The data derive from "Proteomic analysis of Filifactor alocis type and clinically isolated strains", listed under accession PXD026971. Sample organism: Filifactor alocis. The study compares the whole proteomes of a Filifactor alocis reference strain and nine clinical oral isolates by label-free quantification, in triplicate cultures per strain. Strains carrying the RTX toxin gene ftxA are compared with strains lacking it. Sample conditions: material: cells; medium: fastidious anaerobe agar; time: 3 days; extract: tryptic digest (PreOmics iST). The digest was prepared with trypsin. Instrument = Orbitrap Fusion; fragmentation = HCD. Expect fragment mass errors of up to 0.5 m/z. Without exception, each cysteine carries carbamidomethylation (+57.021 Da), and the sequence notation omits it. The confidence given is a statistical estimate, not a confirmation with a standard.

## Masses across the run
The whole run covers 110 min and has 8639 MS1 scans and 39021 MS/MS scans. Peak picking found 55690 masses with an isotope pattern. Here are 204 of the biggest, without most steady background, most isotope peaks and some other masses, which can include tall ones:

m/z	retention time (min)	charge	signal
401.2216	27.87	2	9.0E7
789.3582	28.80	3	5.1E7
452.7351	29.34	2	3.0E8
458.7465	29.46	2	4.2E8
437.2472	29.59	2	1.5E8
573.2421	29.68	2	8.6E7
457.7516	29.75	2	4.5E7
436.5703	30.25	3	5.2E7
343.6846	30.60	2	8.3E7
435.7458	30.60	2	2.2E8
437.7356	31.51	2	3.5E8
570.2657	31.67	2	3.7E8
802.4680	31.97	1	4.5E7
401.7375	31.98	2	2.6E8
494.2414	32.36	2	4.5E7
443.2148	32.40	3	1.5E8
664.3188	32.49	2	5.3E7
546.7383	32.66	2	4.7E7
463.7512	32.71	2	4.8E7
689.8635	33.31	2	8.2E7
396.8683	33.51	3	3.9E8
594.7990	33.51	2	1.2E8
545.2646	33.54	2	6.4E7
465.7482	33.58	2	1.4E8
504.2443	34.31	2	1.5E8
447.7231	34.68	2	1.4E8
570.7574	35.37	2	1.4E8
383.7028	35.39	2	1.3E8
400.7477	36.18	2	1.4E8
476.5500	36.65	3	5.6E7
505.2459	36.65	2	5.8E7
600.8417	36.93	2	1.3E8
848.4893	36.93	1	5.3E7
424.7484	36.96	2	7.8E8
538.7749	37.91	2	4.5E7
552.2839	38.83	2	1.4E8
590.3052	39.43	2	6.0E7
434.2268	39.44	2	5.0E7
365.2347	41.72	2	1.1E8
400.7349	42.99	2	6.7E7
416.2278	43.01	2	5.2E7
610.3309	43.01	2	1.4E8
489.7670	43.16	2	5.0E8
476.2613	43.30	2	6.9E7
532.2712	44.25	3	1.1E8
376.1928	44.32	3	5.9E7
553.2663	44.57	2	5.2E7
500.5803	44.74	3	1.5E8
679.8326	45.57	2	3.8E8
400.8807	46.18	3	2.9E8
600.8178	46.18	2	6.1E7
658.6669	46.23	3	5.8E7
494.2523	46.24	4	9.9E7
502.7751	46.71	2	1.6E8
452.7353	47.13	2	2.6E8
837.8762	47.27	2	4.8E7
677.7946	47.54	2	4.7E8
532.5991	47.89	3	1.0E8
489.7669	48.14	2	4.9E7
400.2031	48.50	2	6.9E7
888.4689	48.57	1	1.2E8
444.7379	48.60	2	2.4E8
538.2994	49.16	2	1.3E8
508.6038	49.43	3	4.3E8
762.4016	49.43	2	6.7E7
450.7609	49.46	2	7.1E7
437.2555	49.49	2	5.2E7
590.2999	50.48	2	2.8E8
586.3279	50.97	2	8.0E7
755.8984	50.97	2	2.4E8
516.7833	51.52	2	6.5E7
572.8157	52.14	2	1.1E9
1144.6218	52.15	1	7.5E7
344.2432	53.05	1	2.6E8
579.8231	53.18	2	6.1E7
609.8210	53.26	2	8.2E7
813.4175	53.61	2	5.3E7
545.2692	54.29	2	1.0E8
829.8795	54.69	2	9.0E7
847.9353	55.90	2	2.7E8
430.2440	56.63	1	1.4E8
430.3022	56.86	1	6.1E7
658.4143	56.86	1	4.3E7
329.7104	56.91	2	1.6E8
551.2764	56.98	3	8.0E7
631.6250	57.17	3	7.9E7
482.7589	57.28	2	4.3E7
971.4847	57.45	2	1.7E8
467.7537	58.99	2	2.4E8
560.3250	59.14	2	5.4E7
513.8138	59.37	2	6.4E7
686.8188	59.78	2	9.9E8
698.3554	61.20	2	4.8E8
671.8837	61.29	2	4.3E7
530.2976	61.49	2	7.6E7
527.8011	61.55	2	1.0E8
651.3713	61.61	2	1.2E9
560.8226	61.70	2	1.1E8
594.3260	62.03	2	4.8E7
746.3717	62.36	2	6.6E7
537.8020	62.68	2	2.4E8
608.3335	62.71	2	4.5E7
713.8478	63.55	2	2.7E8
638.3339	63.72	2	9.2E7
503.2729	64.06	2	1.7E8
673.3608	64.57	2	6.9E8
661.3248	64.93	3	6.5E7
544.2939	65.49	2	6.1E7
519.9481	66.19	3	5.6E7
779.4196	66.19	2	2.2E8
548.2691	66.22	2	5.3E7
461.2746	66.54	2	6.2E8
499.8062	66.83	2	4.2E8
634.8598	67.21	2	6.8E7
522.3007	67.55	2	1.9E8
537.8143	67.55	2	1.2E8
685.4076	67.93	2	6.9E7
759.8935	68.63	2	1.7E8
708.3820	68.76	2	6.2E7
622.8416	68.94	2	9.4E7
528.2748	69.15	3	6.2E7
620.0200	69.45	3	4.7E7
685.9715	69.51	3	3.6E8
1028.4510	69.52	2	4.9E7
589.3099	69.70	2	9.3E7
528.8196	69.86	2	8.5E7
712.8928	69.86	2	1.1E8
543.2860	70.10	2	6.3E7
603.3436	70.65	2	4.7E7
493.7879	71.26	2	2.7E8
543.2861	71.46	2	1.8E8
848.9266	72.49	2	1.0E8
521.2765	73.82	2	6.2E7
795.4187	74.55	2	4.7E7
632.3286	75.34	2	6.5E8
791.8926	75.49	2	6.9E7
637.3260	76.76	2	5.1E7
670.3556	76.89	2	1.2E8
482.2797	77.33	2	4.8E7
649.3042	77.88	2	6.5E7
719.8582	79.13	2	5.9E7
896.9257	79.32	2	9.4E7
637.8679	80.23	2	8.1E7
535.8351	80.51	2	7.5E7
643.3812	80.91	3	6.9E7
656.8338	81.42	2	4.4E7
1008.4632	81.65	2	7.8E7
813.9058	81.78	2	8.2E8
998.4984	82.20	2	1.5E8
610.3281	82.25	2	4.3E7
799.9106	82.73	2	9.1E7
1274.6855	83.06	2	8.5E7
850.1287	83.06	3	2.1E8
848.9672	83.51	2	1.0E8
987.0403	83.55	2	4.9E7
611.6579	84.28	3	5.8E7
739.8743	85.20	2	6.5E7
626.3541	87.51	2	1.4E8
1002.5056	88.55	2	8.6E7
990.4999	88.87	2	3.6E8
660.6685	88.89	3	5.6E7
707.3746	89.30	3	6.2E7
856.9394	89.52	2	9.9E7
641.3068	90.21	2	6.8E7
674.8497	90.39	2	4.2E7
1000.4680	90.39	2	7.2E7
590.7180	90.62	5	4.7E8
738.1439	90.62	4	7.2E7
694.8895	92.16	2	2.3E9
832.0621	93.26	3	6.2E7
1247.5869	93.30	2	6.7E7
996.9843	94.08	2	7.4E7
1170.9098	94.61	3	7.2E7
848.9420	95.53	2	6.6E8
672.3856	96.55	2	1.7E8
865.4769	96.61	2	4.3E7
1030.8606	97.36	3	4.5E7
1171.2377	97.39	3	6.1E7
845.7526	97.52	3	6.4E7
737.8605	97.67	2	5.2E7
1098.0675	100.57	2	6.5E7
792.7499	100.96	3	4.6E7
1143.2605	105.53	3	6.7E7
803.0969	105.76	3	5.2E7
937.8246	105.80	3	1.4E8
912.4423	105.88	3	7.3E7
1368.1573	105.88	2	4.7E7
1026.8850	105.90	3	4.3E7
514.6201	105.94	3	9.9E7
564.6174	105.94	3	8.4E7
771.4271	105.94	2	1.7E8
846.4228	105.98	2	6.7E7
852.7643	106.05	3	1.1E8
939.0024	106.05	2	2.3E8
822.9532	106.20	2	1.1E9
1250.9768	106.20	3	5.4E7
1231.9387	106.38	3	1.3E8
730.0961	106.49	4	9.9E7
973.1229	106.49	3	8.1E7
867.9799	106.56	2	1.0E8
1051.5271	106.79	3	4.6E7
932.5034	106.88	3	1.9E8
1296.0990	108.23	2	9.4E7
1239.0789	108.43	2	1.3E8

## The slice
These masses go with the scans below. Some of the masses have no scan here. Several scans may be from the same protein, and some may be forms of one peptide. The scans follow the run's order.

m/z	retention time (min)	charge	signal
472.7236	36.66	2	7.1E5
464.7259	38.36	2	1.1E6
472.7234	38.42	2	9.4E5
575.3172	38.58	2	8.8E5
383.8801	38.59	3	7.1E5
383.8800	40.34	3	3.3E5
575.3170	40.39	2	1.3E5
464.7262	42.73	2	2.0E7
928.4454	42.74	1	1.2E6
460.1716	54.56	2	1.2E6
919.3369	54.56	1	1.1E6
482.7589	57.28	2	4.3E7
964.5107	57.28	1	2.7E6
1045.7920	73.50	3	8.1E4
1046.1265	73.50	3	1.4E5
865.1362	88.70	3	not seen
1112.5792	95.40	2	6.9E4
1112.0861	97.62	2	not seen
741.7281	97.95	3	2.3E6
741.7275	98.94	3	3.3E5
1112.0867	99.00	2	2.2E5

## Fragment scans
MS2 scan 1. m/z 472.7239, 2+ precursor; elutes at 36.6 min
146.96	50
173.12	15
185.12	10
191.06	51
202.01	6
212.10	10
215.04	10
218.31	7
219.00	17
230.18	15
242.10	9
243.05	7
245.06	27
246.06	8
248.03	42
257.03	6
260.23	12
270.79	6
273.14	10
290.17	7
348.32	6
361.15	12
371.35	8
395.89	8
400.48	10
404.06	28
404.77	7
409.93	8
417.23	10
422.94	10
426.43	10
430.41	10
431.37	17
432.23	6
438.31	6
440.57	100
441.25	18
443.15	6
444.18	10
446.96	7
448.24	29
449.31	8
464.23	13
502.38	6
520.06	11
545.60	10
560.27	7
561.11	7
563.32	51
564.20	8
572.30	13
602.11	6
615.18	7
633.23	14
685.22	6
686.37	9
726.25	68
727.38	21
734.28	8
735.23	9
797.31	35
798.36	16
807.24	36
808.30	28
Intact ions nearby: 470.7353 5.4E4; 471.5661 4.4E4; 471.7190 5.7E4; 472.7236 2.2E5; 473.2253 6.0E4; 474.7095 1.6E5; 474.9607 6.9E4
Best hit: M[+15.9949]AYDSLTK (99%)
Source protein: Amidinotransferase family protein (HMPREF0389_00349, D6GRZ3)
What each peak is: y1 (146.96); a2 (191.06); b2-NH3 (202.01); b2 (219.00); y2 (248.03); y3 (361.15); y4 (448.24); y4 M+1 (449.31); y5 (563.32); y5 M+1 (564.20); y6 (726.25); y6 M+1 (727.38); y7 (797.31); y7 M+1 (798.36)

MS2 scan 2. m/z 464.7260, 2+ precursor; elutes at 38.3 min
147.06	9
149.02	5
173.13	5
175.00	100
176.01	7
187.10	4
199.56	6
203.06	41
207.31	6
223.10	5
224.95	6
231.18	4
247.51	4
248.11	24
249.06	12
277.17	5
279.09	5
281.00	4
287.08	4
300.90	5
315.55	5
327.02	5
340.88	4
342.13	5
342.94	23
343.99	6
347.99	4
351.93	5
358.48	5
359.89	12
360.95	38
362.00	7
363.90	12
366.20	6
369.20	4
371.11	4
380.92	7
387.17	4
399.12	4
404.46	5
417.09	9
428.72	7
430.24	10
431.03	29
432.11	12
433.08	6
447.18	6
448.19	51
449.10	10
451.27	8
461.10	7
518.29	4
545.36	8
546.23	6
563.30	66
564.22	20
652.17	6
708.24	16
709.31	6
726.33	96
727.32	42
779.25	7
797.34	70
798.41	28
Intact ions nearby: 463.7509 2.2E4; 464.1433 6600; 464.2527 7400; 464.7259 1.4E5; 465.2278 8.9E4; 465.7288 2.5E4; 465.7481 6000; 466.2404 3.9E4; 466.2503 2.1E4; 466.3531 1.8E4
Against scan 1, the neutral mass is about 16.00 Da lighter. Recurring here: that scan's y1, y2, y4, y5, y6 and y7. Moved by the same mass: scan 1's b2 to 203.06.
Best hit: MAYDSLTK (99%)
Source protein: Amidinotransferase family protein (HMPREF0389_00349, D6GRZ3)
What each peak is: y1 (147.06); a2 (175.00); b2 (203.06); y2-NH3 (231.18); y2 (248.11); y6++ (363.90); b3 (366.20); y4-H2O (430.24); y4 (448.19); y4 M+1 (449.10); y5 (563.30); y5 M+1 (564.22); y6-H2O (708.24); y6 (726.33); y6 M+1 (727.32); y7-H2O (779.25); y7 (797.34); y7 M+1 (798.41)

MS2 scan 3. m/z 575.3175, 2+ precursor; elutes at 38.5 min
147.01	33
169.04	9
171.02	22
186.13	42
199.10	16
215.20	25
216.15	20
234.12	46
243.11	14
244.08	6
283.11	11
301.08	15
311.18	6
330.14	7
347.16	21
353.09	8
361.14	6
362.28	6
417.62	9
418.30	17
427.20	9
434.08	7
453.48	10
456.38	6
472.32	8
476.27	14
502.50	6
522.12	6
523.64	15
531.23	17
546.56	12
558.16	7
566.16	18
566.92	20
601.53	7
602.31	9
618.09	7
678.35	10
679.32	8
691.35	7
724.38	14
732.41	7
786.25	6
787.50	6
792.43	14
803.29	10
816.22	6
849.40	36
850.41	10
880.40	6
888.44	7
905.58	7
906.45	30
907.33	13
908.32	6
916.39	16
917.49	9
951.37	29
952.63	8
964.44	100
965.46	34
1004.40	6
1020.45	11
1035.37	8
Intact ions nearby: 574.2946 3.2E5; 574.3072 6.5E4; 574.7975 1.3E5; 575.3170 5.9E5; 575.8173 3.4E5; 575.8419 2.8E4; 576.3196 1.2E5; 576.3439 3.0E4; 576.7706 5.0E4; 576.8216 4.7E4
Best hit: GKDGNFIAISK (99%)
Source protein: Amidinotransferase family protein (HMPREF0389_00349, D6GRZ3)
What each peak is: y1 (147.01); b2-NH3 (169.04); b2 (186.13); y2 (234.12); b3-H2O (283.11); b3 (301.08); y3 (347.16); y4 (418.30); y5 (531.23); parent-H2O++ (566.16); y6 (678.35); b7 (732.41); b8-NH3 (786.25); y7 (792.43); b8 (803.29); y8 (849.40); y8 M+1 (850.41); a9 (888.44); b9 (916.39); b9 M+1 (917.49); y9 (964.44); y9 M+1 (965.46)

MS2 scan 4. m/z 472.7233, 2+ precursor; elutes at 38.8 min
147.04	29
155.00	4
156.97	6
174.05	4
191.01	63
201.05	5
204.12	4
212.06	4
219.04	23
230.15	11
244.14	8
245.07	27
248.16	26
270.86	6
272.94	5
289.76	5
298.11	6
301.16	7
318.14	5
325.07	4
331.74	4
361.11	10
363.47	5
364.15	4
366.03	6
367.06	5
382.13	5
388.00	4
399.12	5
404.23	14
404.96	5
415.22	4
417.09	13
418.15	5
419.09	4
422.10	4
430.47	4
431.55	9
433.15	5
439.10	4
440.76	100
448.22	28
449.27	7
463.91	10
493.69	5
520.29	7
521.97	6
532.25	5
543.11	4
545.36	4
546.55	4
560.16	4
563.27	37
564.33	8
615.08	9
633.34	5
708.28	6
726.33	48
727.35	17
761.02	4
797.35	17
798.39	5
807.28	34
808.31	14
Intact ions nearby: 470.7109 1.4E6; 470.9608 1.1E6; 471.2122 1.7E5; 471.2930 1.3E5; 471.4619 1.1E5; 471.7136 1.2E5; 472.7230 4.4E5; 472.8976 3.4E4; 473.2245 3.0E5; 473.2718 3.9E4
Same precursor as scan 1, but 2 min later. The peaks in common include scan 1's b2, y1, y2, y3, y4, y5, y6 and y7.
Best hit: M[+15.9949]AYDSLTK (99%)
Source protein: Amidinotransferase family protein (HMPREF0389_00349, D6GRZ3)
What each peak is: y1 (147.04); a2 (191.01); b2-H2O (201.05); b2 (219.04); y2-H2O (230.15); y2 (248.16); y3 (361.11); b3 (382.13); y4 (448.22); y4 M+1 (449.27); parent-H2O++ (463.91); y5 (563.27); y5 M+1 (564.33); y6-H2O (708.28); y6 (726.33); y6 M+1 (727.35); y7 (797.35)

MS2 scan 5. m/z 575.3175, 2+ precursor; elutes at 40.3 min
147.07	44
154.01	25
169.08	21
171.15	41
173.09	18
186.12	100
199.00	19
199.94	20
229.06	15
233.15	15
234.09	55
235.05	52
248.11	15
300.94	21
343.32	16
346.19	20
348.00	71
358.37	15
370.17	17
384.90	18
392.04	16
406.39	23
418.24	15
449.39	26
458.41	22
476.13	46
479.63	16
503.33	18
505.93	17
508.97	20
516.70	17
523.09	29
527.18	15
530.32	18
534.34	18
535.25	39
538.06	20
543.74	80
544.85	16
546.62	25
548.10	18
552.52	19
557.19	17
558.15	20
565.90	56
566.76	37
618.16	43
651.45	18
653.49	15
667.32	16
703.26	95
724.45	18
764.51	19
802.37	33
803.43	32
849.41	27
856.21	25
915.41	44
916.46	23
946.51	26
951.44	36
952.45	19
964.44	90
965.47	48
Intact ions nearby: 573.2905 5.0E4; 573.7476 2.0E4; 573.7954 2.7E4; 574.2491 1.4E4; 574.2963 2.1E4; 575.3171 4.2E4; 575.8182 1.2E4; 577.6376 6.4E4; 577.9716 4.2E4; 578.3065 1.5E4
Same precursor as scan 3, but 2 min later. Recurring here: that scan's b2, y1, y2, y4, y8 and y9.
Best hit: GKDGNFIAISK (99%)
Source protein: Amidinotransferase family protein (HMPREF0389_00349, D6GRZ3)
What each peak is: y1 (147.07); b2-NH3 (169.08); b2 (186.12); y2 (234.09); y4 (418.24); y8 (849.41); y9-H2O (946.51); y9 (964.44); y9 M+1 (965.47)

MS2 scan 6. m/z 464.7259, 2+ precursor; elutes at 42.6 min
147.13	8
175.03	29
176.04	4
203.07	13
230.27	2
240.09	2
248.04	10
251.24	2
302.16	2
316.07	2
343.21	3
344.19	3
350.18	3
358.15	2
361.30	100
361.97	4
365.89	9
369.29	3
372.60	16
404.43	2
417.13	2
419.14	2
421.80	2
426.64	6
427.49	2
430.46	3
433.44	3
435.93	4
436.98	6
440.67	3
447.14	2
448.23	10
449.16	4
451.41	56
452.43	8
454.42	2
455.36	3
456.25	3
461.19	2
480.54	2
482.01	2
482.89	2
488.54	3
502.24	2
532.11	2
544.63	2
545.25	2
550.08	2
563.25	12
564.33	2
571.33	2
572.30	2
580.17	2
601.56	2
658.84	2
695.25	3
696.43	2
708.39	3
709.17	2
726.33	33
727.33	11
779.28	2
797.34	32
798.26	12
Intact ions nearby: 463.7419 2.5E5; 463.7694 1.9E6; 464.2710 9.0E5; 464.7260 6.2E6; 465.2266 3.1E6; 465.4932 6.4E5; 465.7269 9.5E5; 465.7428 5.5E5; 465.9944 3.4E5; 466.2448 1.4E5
Same precursor as scan 2, but 4 min later. Shared peaks include that scan's b2, y1, y2, y4, y5, y6 and y7.
Best hit: MAYDSLTK (99%)
Source protein: Amidinotransferase family protein (HMPREF0389_00349, D6GRZ3)
What each peak is: y1 (147.13); a2 (175.03); b2 (203.07); y2 (248.04); y3-H2O (343.21); y3-NH3 (344.19); y3 (361.30); y4 (448.23); y5-H2O (545.25); b5-H2O (550.08); y5 (563.25); y5 M+1 (564.33); y6-H2O (708.39); y6 (726.33); y6 M+1 (727.33); y7-H2O (779.28); y7 (797.34); y7 M+1 (798.26)

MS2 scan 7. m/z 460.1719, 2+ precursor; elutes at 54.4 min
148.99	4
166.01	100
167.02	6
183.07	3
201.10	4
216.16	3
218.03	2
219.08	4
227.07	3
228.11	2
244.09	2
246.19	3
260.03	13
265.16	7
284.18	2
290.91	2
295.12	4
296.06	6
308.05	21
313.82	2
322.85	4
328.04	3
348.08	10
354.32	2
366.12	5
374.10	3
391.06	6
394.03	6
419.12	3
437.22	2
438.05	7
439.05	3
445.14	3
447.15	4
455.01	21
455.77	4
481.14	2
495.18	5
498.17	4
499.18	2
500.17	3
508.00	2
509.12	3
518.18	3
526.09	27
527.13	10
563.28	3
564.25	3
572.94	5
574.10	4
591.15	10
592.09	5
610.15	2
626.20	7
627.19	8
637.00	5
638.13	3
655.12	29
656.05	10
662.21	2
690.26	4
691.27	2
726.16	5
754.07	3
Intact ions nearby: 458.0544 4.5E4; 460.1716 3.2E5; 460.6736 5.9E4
Best hit: CM[+15.9949]M[+15.9949]AEVF (99%)
Source protein: Amidinotransferase family protein (HMPREF0389_00349, D6GRZ3)
What each peak is: y1 (166.01); y2 (265.16); b2 (308.05); y4-H2O (447.15); b3 (455.01); b4 (526.09); b4 M+1 (527.13); b5 (655.12); b5 M+1 (656.05)

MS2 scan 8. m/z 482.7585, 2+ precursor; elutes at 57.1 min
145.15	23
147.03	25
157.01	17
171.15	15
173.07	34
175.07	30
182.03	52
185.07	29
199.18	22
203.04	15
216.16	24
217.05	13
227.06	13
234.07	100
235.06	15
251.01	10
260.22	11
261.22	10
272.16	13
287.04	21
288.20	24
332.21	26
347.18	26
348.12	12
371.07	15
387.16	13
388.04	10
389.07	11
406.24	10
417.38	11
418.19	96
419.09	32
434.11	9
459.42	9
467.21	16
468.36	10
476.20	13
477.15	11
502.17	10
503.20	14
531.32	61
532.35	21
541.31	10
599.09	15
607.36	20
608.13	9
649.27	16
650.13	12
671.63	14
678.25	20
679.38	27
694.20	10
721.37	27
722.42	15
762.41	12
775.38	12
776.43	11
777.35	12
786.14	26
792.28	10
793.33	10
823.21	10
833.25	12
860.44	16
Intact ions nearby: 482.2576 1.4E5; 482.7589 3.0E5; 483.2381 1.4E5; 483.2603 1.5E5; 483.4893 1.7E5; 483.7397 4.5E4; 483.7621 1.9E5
Compared with scan 3, the neutral mass is about 185.12 Da lighter. The peaks in common include that scan's y1, y2, y3, y4, y5, y6 and y7.
Best hit: DGNFIAISK (99%)
Source protein: Amidinotransferase family protein (HMPREF0389_00349, D6GRZ3)
What each peak is: y1 (147.03); b2 (173.07); y2 (234.07); b3 (287.04); y3 (347.18); y4 (418.19); y4 M+1 (419.09); b4 (434.11); y5 (531.32); y5 M+1 (532.35); y6 (678.25); y7-NH3 (775.38); y7 (792.28)

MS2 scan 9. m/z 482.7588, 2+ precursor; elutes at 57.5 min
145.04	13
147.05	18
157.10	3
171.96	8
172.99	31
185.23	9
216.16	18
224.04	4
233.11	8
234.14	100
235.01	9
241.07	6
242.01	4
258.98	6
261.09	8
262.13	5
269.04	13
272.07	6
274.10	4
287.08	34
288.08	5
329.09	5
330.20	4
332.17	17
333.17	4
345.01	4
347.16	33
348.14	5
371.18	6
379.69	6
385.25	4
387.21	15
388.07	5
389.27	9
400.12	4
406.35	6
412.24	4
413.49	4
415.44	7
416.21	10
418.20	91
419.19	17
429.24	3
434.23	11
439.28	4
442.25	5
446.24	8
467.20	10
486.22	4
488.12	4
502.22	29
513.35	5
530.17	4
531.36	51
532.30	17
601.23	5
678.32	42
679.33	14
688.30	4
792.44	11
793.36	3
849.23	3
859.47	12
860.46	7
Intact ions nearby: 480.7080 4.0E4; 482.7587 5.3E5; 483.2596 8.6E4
Same precursor as scan 8 and at about the same time. Shared peaks include scan 8's b4, y1, y2, y3, y4, y5, y6 and y7.
Best hit: DGNFIAISK (99%)
Source protein: Amidinotransferase family protein (HMPREF0389_00349, D6GRZ3)
What each peak is: a2 (145.04); y1 (147.05); b2 (172.99); y2-H2O (216.16); y2 (234.14); a3 (258.98); b3-H2O (269.04); b3 (287.08); y3-H2O (329.09); y3 (347.16); y4-H2O (400.12); b4-H2O or y8-H2O++ (416.21); y4 (418.20); y4 M+1 (419.19); b4 (434.23); y5-H2O (513.35); b5-NH3 (530.17); y5 (531.36); y5 M+1 (532.30); b6-NH3 (601.23); y6 (678.32); y6 M+1 (679.33); y7 (792.44); y7 M+1 (793.36)

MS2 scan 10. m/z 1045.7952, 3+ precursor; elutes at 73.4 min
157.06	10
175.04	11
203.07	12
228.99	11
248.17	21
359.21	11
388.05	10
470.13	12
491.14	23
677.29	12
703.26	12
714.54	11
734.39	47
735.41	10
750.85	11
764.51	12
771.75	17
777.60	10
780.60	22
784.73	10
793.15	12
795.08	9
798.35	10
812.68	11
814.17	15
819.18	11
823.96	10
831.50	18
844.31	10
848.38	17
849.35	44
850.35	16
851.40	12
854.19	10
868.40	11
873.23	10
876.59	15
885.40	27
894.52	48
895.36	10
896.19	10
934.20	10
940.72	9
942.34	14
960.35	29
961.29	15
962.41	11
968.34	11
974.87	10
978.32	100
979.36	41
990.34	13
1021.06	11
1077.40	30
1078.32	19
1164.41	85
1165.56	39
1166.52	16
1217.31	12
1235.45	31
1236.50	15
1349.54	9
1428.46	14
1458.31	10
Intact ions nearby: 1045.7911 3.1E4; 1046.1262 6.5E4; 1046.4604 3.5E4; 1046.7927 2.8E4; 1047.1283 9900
Best hit: TTSSEEYNSHYEMIDLASVEDGSVNETK (99%)
Source protein: Uncharacterized protein (HMPREF0389_01676, E8RK66)
What each peak is: a2 (175.04); b2 (203.07); y2 (248.17); y4 (491.14); y6 (677.29); y7 (734.39); y7 M+1 (735.41); b7 (798.35); y8 (849.35); y8 M+1 (850.35); y16++ (854.19); b15-H2O++ (885.40); b15++ (894.52); y9-H2O (960.35); y9 (978.32); y9 M+1 (979.36); b18-H2O++ (1021.06); y10 (1077.40); y10 M+1 (1078.32); y11 (1164.41); y11 M+1 (1165.56); y12 (1235.45); y12 M+1 (1236.50); b12 (1428.46)

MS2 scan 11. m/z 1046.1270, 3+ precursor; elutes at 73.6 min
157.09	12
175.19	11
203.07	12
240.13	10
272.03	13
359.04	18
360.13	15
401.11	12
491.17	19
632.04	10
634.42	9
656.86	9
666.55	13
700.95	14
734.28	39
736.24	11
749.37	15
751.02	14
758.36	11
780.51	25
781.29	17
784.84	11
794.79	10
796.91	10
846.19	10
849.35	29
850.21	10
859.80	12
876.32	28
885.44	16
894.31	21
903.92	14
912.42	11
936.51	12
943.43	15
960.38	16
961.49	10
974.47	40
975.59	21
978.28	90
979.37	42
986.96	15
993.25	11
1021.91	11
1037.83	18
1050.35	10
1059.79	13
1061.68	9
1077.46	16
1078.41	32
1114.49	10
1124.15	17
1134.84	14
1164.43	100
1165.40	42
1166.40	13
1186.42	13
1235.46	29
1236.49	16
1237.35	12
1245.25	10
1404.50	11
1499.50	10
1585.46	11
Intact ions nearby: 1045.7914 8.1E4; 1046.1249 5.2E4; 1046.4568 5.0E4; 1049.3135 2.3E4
Best hit: TTSSEEYNSHYEMIDLASVEDGSVNETK with an M+1 precursor (90%)
Source protein: Uncharacterized protein (HMPREF0389_01676, E8RK66)
What each peak is: b2 (203.07); b3-H2O (272.03); b4-H2O or y3-H2O (359.04); y4 (491.17); y7 (734.28); y8 (849.35); y8 M+1 (850.21); b15-H2O++ (885.44); b15++ or b8-H2O (894.31); b8 (912.42); y9-H2O (960.38); y9-H2O M+1 (961.49); y9 (978.28); y9 M+1 (979.37); y10 (1077.46); y11 (1164.43); y11 M+1 (1165.40); y12 (1235.46); y12 M+1 (1236.49)

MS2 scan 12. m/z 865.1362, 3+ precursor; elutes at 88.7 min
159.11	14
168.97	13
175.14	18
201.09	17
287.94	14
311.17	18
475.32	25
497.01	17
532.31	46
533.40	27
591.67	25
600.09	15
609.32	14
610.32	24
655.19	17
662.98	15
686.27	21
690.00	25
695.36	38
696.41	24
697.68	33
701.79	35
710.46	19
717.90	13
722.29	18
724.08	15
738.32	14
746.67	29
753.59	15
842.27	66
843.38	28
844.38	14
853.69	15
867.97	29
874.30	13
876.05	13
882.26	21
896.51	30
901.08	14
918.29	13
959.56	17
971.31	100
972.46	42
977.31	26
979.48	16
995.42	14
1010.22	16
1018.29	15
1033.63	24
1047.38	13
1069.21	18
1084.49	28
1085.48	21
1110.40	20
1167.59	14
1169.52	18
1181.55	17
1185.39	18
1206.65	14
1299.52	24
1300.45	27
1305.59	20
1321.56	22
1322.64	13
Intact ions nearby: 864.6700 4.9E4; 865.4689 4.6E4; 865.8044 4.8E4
Best hit: IEKTTPILVADINTIEFYGGGSVR (99%)
Source protein: Amidinotransferase family protein (HMPREF0389_00349, D6GRZ3)
What each peak is: y1 (175.14); y5 (475.32); y6 (532.31); y7 (695.36); y8 (842.27); y8 M+1 (843.38); b8 (896.51); y9 (971.31); y9 M+1 (972.46); b9 (995.42); y10 (1084.49); y10 M+1 (1085.48); b11 (1181.55); y11 (1185.39); y12 (1299.52)

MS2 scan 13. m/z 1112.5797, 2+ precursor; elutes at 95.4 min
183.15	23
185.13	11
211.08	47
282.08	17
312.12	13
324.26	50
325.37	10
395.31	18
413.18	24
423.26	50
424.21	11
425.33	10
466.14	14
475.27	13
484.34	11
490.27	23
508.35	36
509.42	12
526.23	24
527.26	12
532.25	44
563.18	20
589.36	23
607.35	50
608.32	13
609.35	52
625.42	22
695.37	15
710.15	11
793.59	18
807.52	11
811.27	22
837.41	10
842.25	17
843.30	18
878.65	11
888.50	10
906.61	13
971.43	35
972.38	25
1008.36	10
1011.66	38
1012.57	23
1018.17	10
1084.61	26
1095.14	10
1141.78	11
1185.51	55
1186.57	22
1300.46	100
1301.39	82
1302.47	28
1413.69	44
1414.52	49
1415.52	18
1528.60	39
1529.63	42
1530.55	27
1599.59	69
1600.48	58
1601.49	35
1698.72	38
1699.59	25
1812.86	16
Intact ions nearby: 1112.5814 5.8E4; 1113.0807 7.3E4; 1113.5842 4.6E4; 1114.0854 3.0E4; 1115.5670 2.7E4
Against scan 12, this peptide measures about 369.24 Da lighter. Recurring here: that scan's y5, y6, y7, y8, y9, y10 and y11.
Best hit: TTPILVADIN[+0.9840]TIEFYGGGSVR (98%)
Source protein: Amidinotransferase family protein (HMPREF0389_00349, D6GRZ3)
What each peak is: b2-H2O (185.13); b3-H2O (282.08); b4-H2O (395.31); b4 (413.18); y5 (475.27); b5-H2O (508.35); b5-H2O M+1 (509.42); b5 (526.23); b5 M+1 (527.26); y6 (532.25); b6-H2O (607.35); b6-H2O M+1 (608.32); b6 (625.42); y7 (695.37); b8 (811.27); y8 (842.25); y17++ or b9-H2O (906.61); y9 (971.43); y9 M+1 (972.38); y19++ (1011.66); y10 (1084.61); y11 (1185.51); y11 M+1 (1186.57); y12 (1300.46); y12 M+1 (1301.39); y13 (1413.69); y14 (1528.60); b14 (1529.63); b14 M+1 (1530.55); y15 (1599.59); y15 M+1 (1600.48); y16 (1698.72); y16 M+1 (1699.59)

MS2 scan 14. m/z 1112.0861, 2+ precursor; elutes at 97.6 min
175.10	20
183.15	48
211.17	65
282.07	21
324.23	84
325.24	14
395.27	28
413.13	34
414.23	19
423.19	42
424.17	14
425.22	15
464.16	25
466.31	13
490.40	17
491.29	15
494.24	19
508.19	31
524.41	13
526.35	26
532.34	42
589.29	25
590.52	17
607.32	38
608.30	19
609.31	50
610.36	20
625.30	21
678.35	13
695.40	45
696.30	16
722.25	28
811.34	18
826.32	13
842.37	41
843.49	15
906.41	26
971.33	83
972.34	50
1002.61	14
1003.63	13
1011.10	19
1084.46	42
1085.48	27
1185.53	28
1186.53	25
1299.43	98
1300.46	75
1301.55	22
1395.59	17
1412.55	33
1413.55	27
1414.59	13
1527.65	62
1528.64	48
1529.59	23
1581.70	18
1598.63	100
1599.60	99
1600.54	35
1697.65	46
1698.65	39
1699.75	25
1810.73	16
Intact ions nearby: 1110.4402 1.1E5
Relative to scan 13, the neutral mass is about 0.99 Da lighter. The peaks in common include scan 13's b6, b8, y6, y7, y8, y9, y10 and y11.
Best hit: TTPILVADINTIEFYGGGSVR (99%)
Source protein: Amidinotransferase family protein (HMPREF0389_00349, D6GRZ3)
What each peak is: y1 (175.10); b3-H2O (282.07); b4-H2O (395.27); b4 (413.13); b5-H2O (508.19); b5 (526.35); y6 (532.34); b6-H2O (607.32); b6-H2O M+1 (608.30); b6 (625.30); b7-H2O (678.35); y7 (695.40); b8 (811.34); y8 (842.37); y8 M+1 (843.49); b9-H2O (906.41); y9 (971.33); y9 M+1 (972.34); y19++ (1011.10); y10 (1084.46); y10 M+1 (1085.48); y11 (1185.53); y11 M+1 (1186.53); y12 (1299.43); y12 M+1 (1300.46); y13-NH3 (1395.59); y13 (1412.55); y13 M+1 (1413.55); y14 (1527.65); y15-NH3 (1581.70); y15 (1598.63); y15 M+1 (1599.60); y16 (1697.65); y16 M+1 (1698.65); y17 (1810.73)

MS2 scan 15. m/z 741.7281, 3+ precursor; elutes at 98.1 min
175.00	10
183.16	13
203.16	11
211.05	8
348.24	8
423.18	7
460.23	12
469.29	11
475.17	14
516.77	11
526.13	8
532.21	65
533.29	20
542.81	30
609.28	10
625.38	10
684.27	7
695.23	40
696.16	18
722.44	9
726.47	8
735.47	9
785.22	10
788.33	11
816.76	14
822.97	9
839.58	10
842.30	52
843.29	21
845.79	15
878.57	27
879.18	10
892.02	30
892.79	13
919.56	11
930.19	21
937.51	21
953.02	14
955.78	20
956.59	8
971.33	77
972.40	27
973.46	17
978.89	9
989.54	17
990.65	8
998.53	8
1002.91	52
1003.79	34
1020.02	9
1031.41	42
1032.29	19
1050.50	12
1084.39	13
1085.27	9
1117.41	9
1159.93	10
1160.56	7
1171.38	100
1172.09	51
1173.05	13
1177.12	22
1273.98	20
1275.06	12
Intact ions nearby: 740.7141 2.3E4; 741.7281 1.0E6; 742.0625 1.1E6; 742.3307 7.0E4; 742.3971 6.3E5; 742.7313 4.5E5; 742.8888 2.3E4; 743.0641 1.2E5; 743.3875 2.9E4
The same neutral mass as scan 14, in a different charge state and at about the same time. Recurring here: scan 14's b5, b6, y1, y6, y7, y8, y9 and y10.
Best hit: TTPILVADINTIEFYGGGSVR (99%)
Source protein: Amidinotransferase family protein (HMPREF0389_00349, D6GRZ3)
What each peak is: y1 (175.00); y7++ (348.24); y5 (475.17); b5 (526.13); y6 (532.21); y6 M+1 (533.29); y10++ (542.81); b6 (625.38); y7 (695.23); y7 M+1 (696.16); y8 (842.30); y8 M+1 (843.29); y9 (971.33); y9 M+1 (972.40); y10 (1084.39); y10 M+1 (1085.27)

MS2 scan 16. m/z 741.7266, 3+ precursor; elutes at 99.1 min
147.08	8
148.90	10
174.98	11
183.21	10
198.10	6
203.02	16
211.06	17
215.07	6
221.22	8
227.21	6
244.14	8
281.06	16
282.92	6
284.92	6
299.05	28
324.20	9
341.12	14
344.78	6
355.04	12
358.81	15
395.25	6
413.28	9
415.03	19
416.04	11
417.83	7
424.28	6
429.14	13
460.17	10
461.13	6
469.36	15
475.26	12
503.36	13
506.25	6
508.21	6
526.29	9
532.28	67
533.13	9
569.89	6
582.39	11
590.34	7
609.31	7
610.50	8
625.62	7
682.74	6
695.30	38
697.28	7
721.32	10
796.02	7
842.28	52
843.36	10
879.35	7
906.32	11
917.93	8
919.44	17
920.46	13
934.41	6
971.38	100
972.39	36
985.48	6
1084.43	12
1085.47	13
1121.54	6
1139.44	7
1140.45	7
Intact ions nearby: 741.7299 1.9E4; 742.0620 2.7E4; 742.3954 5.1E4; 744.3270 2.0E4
The same neutral mass as scan 14, at another charge. The peaks in common include scan 14's b4, b5, y1, y6, y7, y8, y9 and y10.
Best hit: TTPILVADINTIEFYGGGSVR (99%)
Source protein: Amidinotransferase family protein (HMPREF0389_00349, D6GRZ3)
What each peak is: y1 (174.98); b2 (203.02); b4-H2O (395.25); b4 (413.28); y5 (475.26); b5-H2O (508.21); b5 (526.29); y6 (532.28); y6 M+1 (533.13); y7 (695.30); y8 (842.28); y8 M+1 (843.36); y17++ or b9-H2O (906.32); y9 (971.38); y9 M+1 (972.39); y10 (1084.43); b11-H2O (1121.54); b11 (1139.44)

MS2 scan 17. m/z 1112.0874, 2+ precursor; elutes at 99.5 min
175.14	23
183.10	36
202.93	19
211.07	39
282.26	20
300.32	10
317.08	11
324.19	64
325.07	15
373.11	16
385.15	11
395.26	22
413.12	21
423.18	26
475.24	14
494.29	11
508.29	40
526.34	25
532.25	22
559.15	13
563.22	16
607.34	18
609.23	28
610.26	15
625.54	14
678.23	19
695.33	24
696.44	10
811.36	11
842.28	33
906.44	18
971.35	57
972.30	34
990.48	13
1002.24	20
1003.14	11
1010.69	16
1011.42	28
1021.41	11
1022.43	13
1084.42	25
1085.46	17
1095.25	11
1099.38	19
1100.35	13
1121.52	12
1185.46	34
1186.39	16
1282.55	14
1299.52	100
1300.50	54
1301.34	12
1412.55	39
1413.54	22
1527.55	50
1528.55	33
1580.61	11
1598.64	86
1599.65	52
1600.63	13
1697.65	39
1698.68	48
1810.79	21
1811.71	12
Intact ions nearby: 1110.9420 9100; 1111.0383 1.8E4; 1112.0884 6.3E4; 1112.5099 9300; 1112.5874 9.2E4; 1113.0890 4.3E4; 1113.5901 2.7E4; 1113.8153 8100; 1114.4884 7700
Same neutral mass as scan 15, in a different charge state. Shared peaks include scan 15's b5, y1, y5, y6, y7, y8, y9 and y10.
Best hit: TTPILVADINTIEFYGGGSVR (99%)
Source protein: Amidinotransferase family protein (HMPREF0389_00349, D6GRZ3)
What each peak is: y1 (175.14); b2 (202.93); a4 (385.15); b4 (413.12); y5 (475.24); b5-H2O (508.29); b5 (526.34); y6 (532.25); b6-H2O (607.34); y7-NH3 or b7-H2O (678.23); y7 (695.33); b8 (811.36); y8 (842.28); b9-H2O (906.44); y9 (971.35); y9 M+1 (972.30); y19++ (1011.42); b10-NH3 (1021.41); y10 (1084.42); y10 M+1 (1085.46); b11-H2O (1121.52); y11 (1185.46); y11 M+1 (1186.39); y12-NH3 (1282.55); y12 (1299.52); y12 M+1 (1300.50); y13 (1412.55); y13 M+1 (1413.54); y14 (1527.55); y14 M+1 (1528.55); y15-H2O (1580.61); y15 (1598.64); y15 M+1 (1599.65); y16 (1697.65); y16 M+1 (1698.68); y17 (1810.79); y17 M+1 (1811.71)

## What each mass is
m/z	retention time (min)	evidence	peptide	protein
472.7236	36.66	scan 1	M[+15.9949]AYDSLTK	Amidinotransferase family protein (D6GRZ3)
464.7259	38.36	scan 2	MAYDSLTK	Amidinotransferase family protein (D6GRZ3)
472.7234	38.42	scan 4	M[+15.9949]AYDSLTK	Amidinotransferase family protein (D6GRZ3)
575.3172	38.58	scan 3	GKDGNFIAISK	Amidinotransferase family protein (D6GRZ3)
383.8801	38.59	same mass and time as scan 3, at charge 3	GKDGNFIAISK	Amidinotransferase family protein (D6GRZ3)
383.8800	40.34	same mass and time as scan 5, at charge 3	GKDGNFIAISK	Amidinotransferase family protein (D6GRZ3)
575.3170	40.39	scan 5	GKDGNFIAISK	Amidinotransferase family protein (D6GRZ3)
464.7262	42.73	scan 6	MAYDSLTK	Amidinotransferase family protein (D6GRZ3)
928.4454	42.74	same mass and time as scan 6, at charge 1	MAYDSLTK	Amidinotransferase family protein (D6GRZ3)
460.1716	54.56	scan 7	CM[+15.9949]M[+15.9949]AEVF	Amidinotransferase family protein (D6GRZ3)
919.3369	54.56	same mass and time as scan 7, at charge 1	CM[+15.9949]M[+15.9949]AEVF	Amidinotransferase family protein (D6GRZ3)
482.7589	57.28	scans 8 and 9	DGNFIAISK	Amidinotransferase family protein (D6GRZ3)
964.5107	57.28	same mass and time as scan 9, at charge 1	DGNFIAISK	Amidinotransferase family protein (D6GRZ3)
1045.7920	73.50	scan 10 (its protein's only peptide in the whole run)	TTSSEEYNSHYEMIDLASVEDGSVNETK	Uncharacterized protein (E8RK66) (rests on one peptide)
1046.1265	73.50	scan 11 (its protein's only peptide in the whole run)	TTSSEEYNSHYEMIDLASVEDGSVNETK with an M+1 precursor	Uncharacterized protein (E8RK66) (rests on one peptide)
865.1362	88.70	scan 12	IEKTTPILVADINTIEFYGGGSVR	Amidinotransferase family protein (D6GRZ3)
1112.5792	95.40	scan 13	TTPILVADIN[+0.9840]TIEFYGGGSVR	Amidinotransferase family protein (D6GRZ3)
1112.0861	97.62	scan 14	TTPILVADINTIEFYGGGSVR	Amidinotransferase family protein (D6GRZ3)
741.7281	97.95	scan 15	TTPILVADINTIEFYGGGSVR	Amidinotransferase family protein (D6GRZ3)
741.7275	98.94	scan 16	TTPILVADINTIEFYGGGSVR	Amidinotransferase family protein (D6GRZ3)
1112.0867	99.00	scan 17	TTPILVADINTIEFYGGGSVR	Amidinotransferase family protein (D6GRZ3)

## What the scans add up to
- Scans 1, 2, 3, 4, 5, 6, 7, 8, 9, 12, 13, 14, 15, 16 and 17: 6 peptides of Amidinotransferase family protein (HMPREF0389_00349, D6GRZ3). These scans cover residues 251-269 and 275-305 of its 305 residues.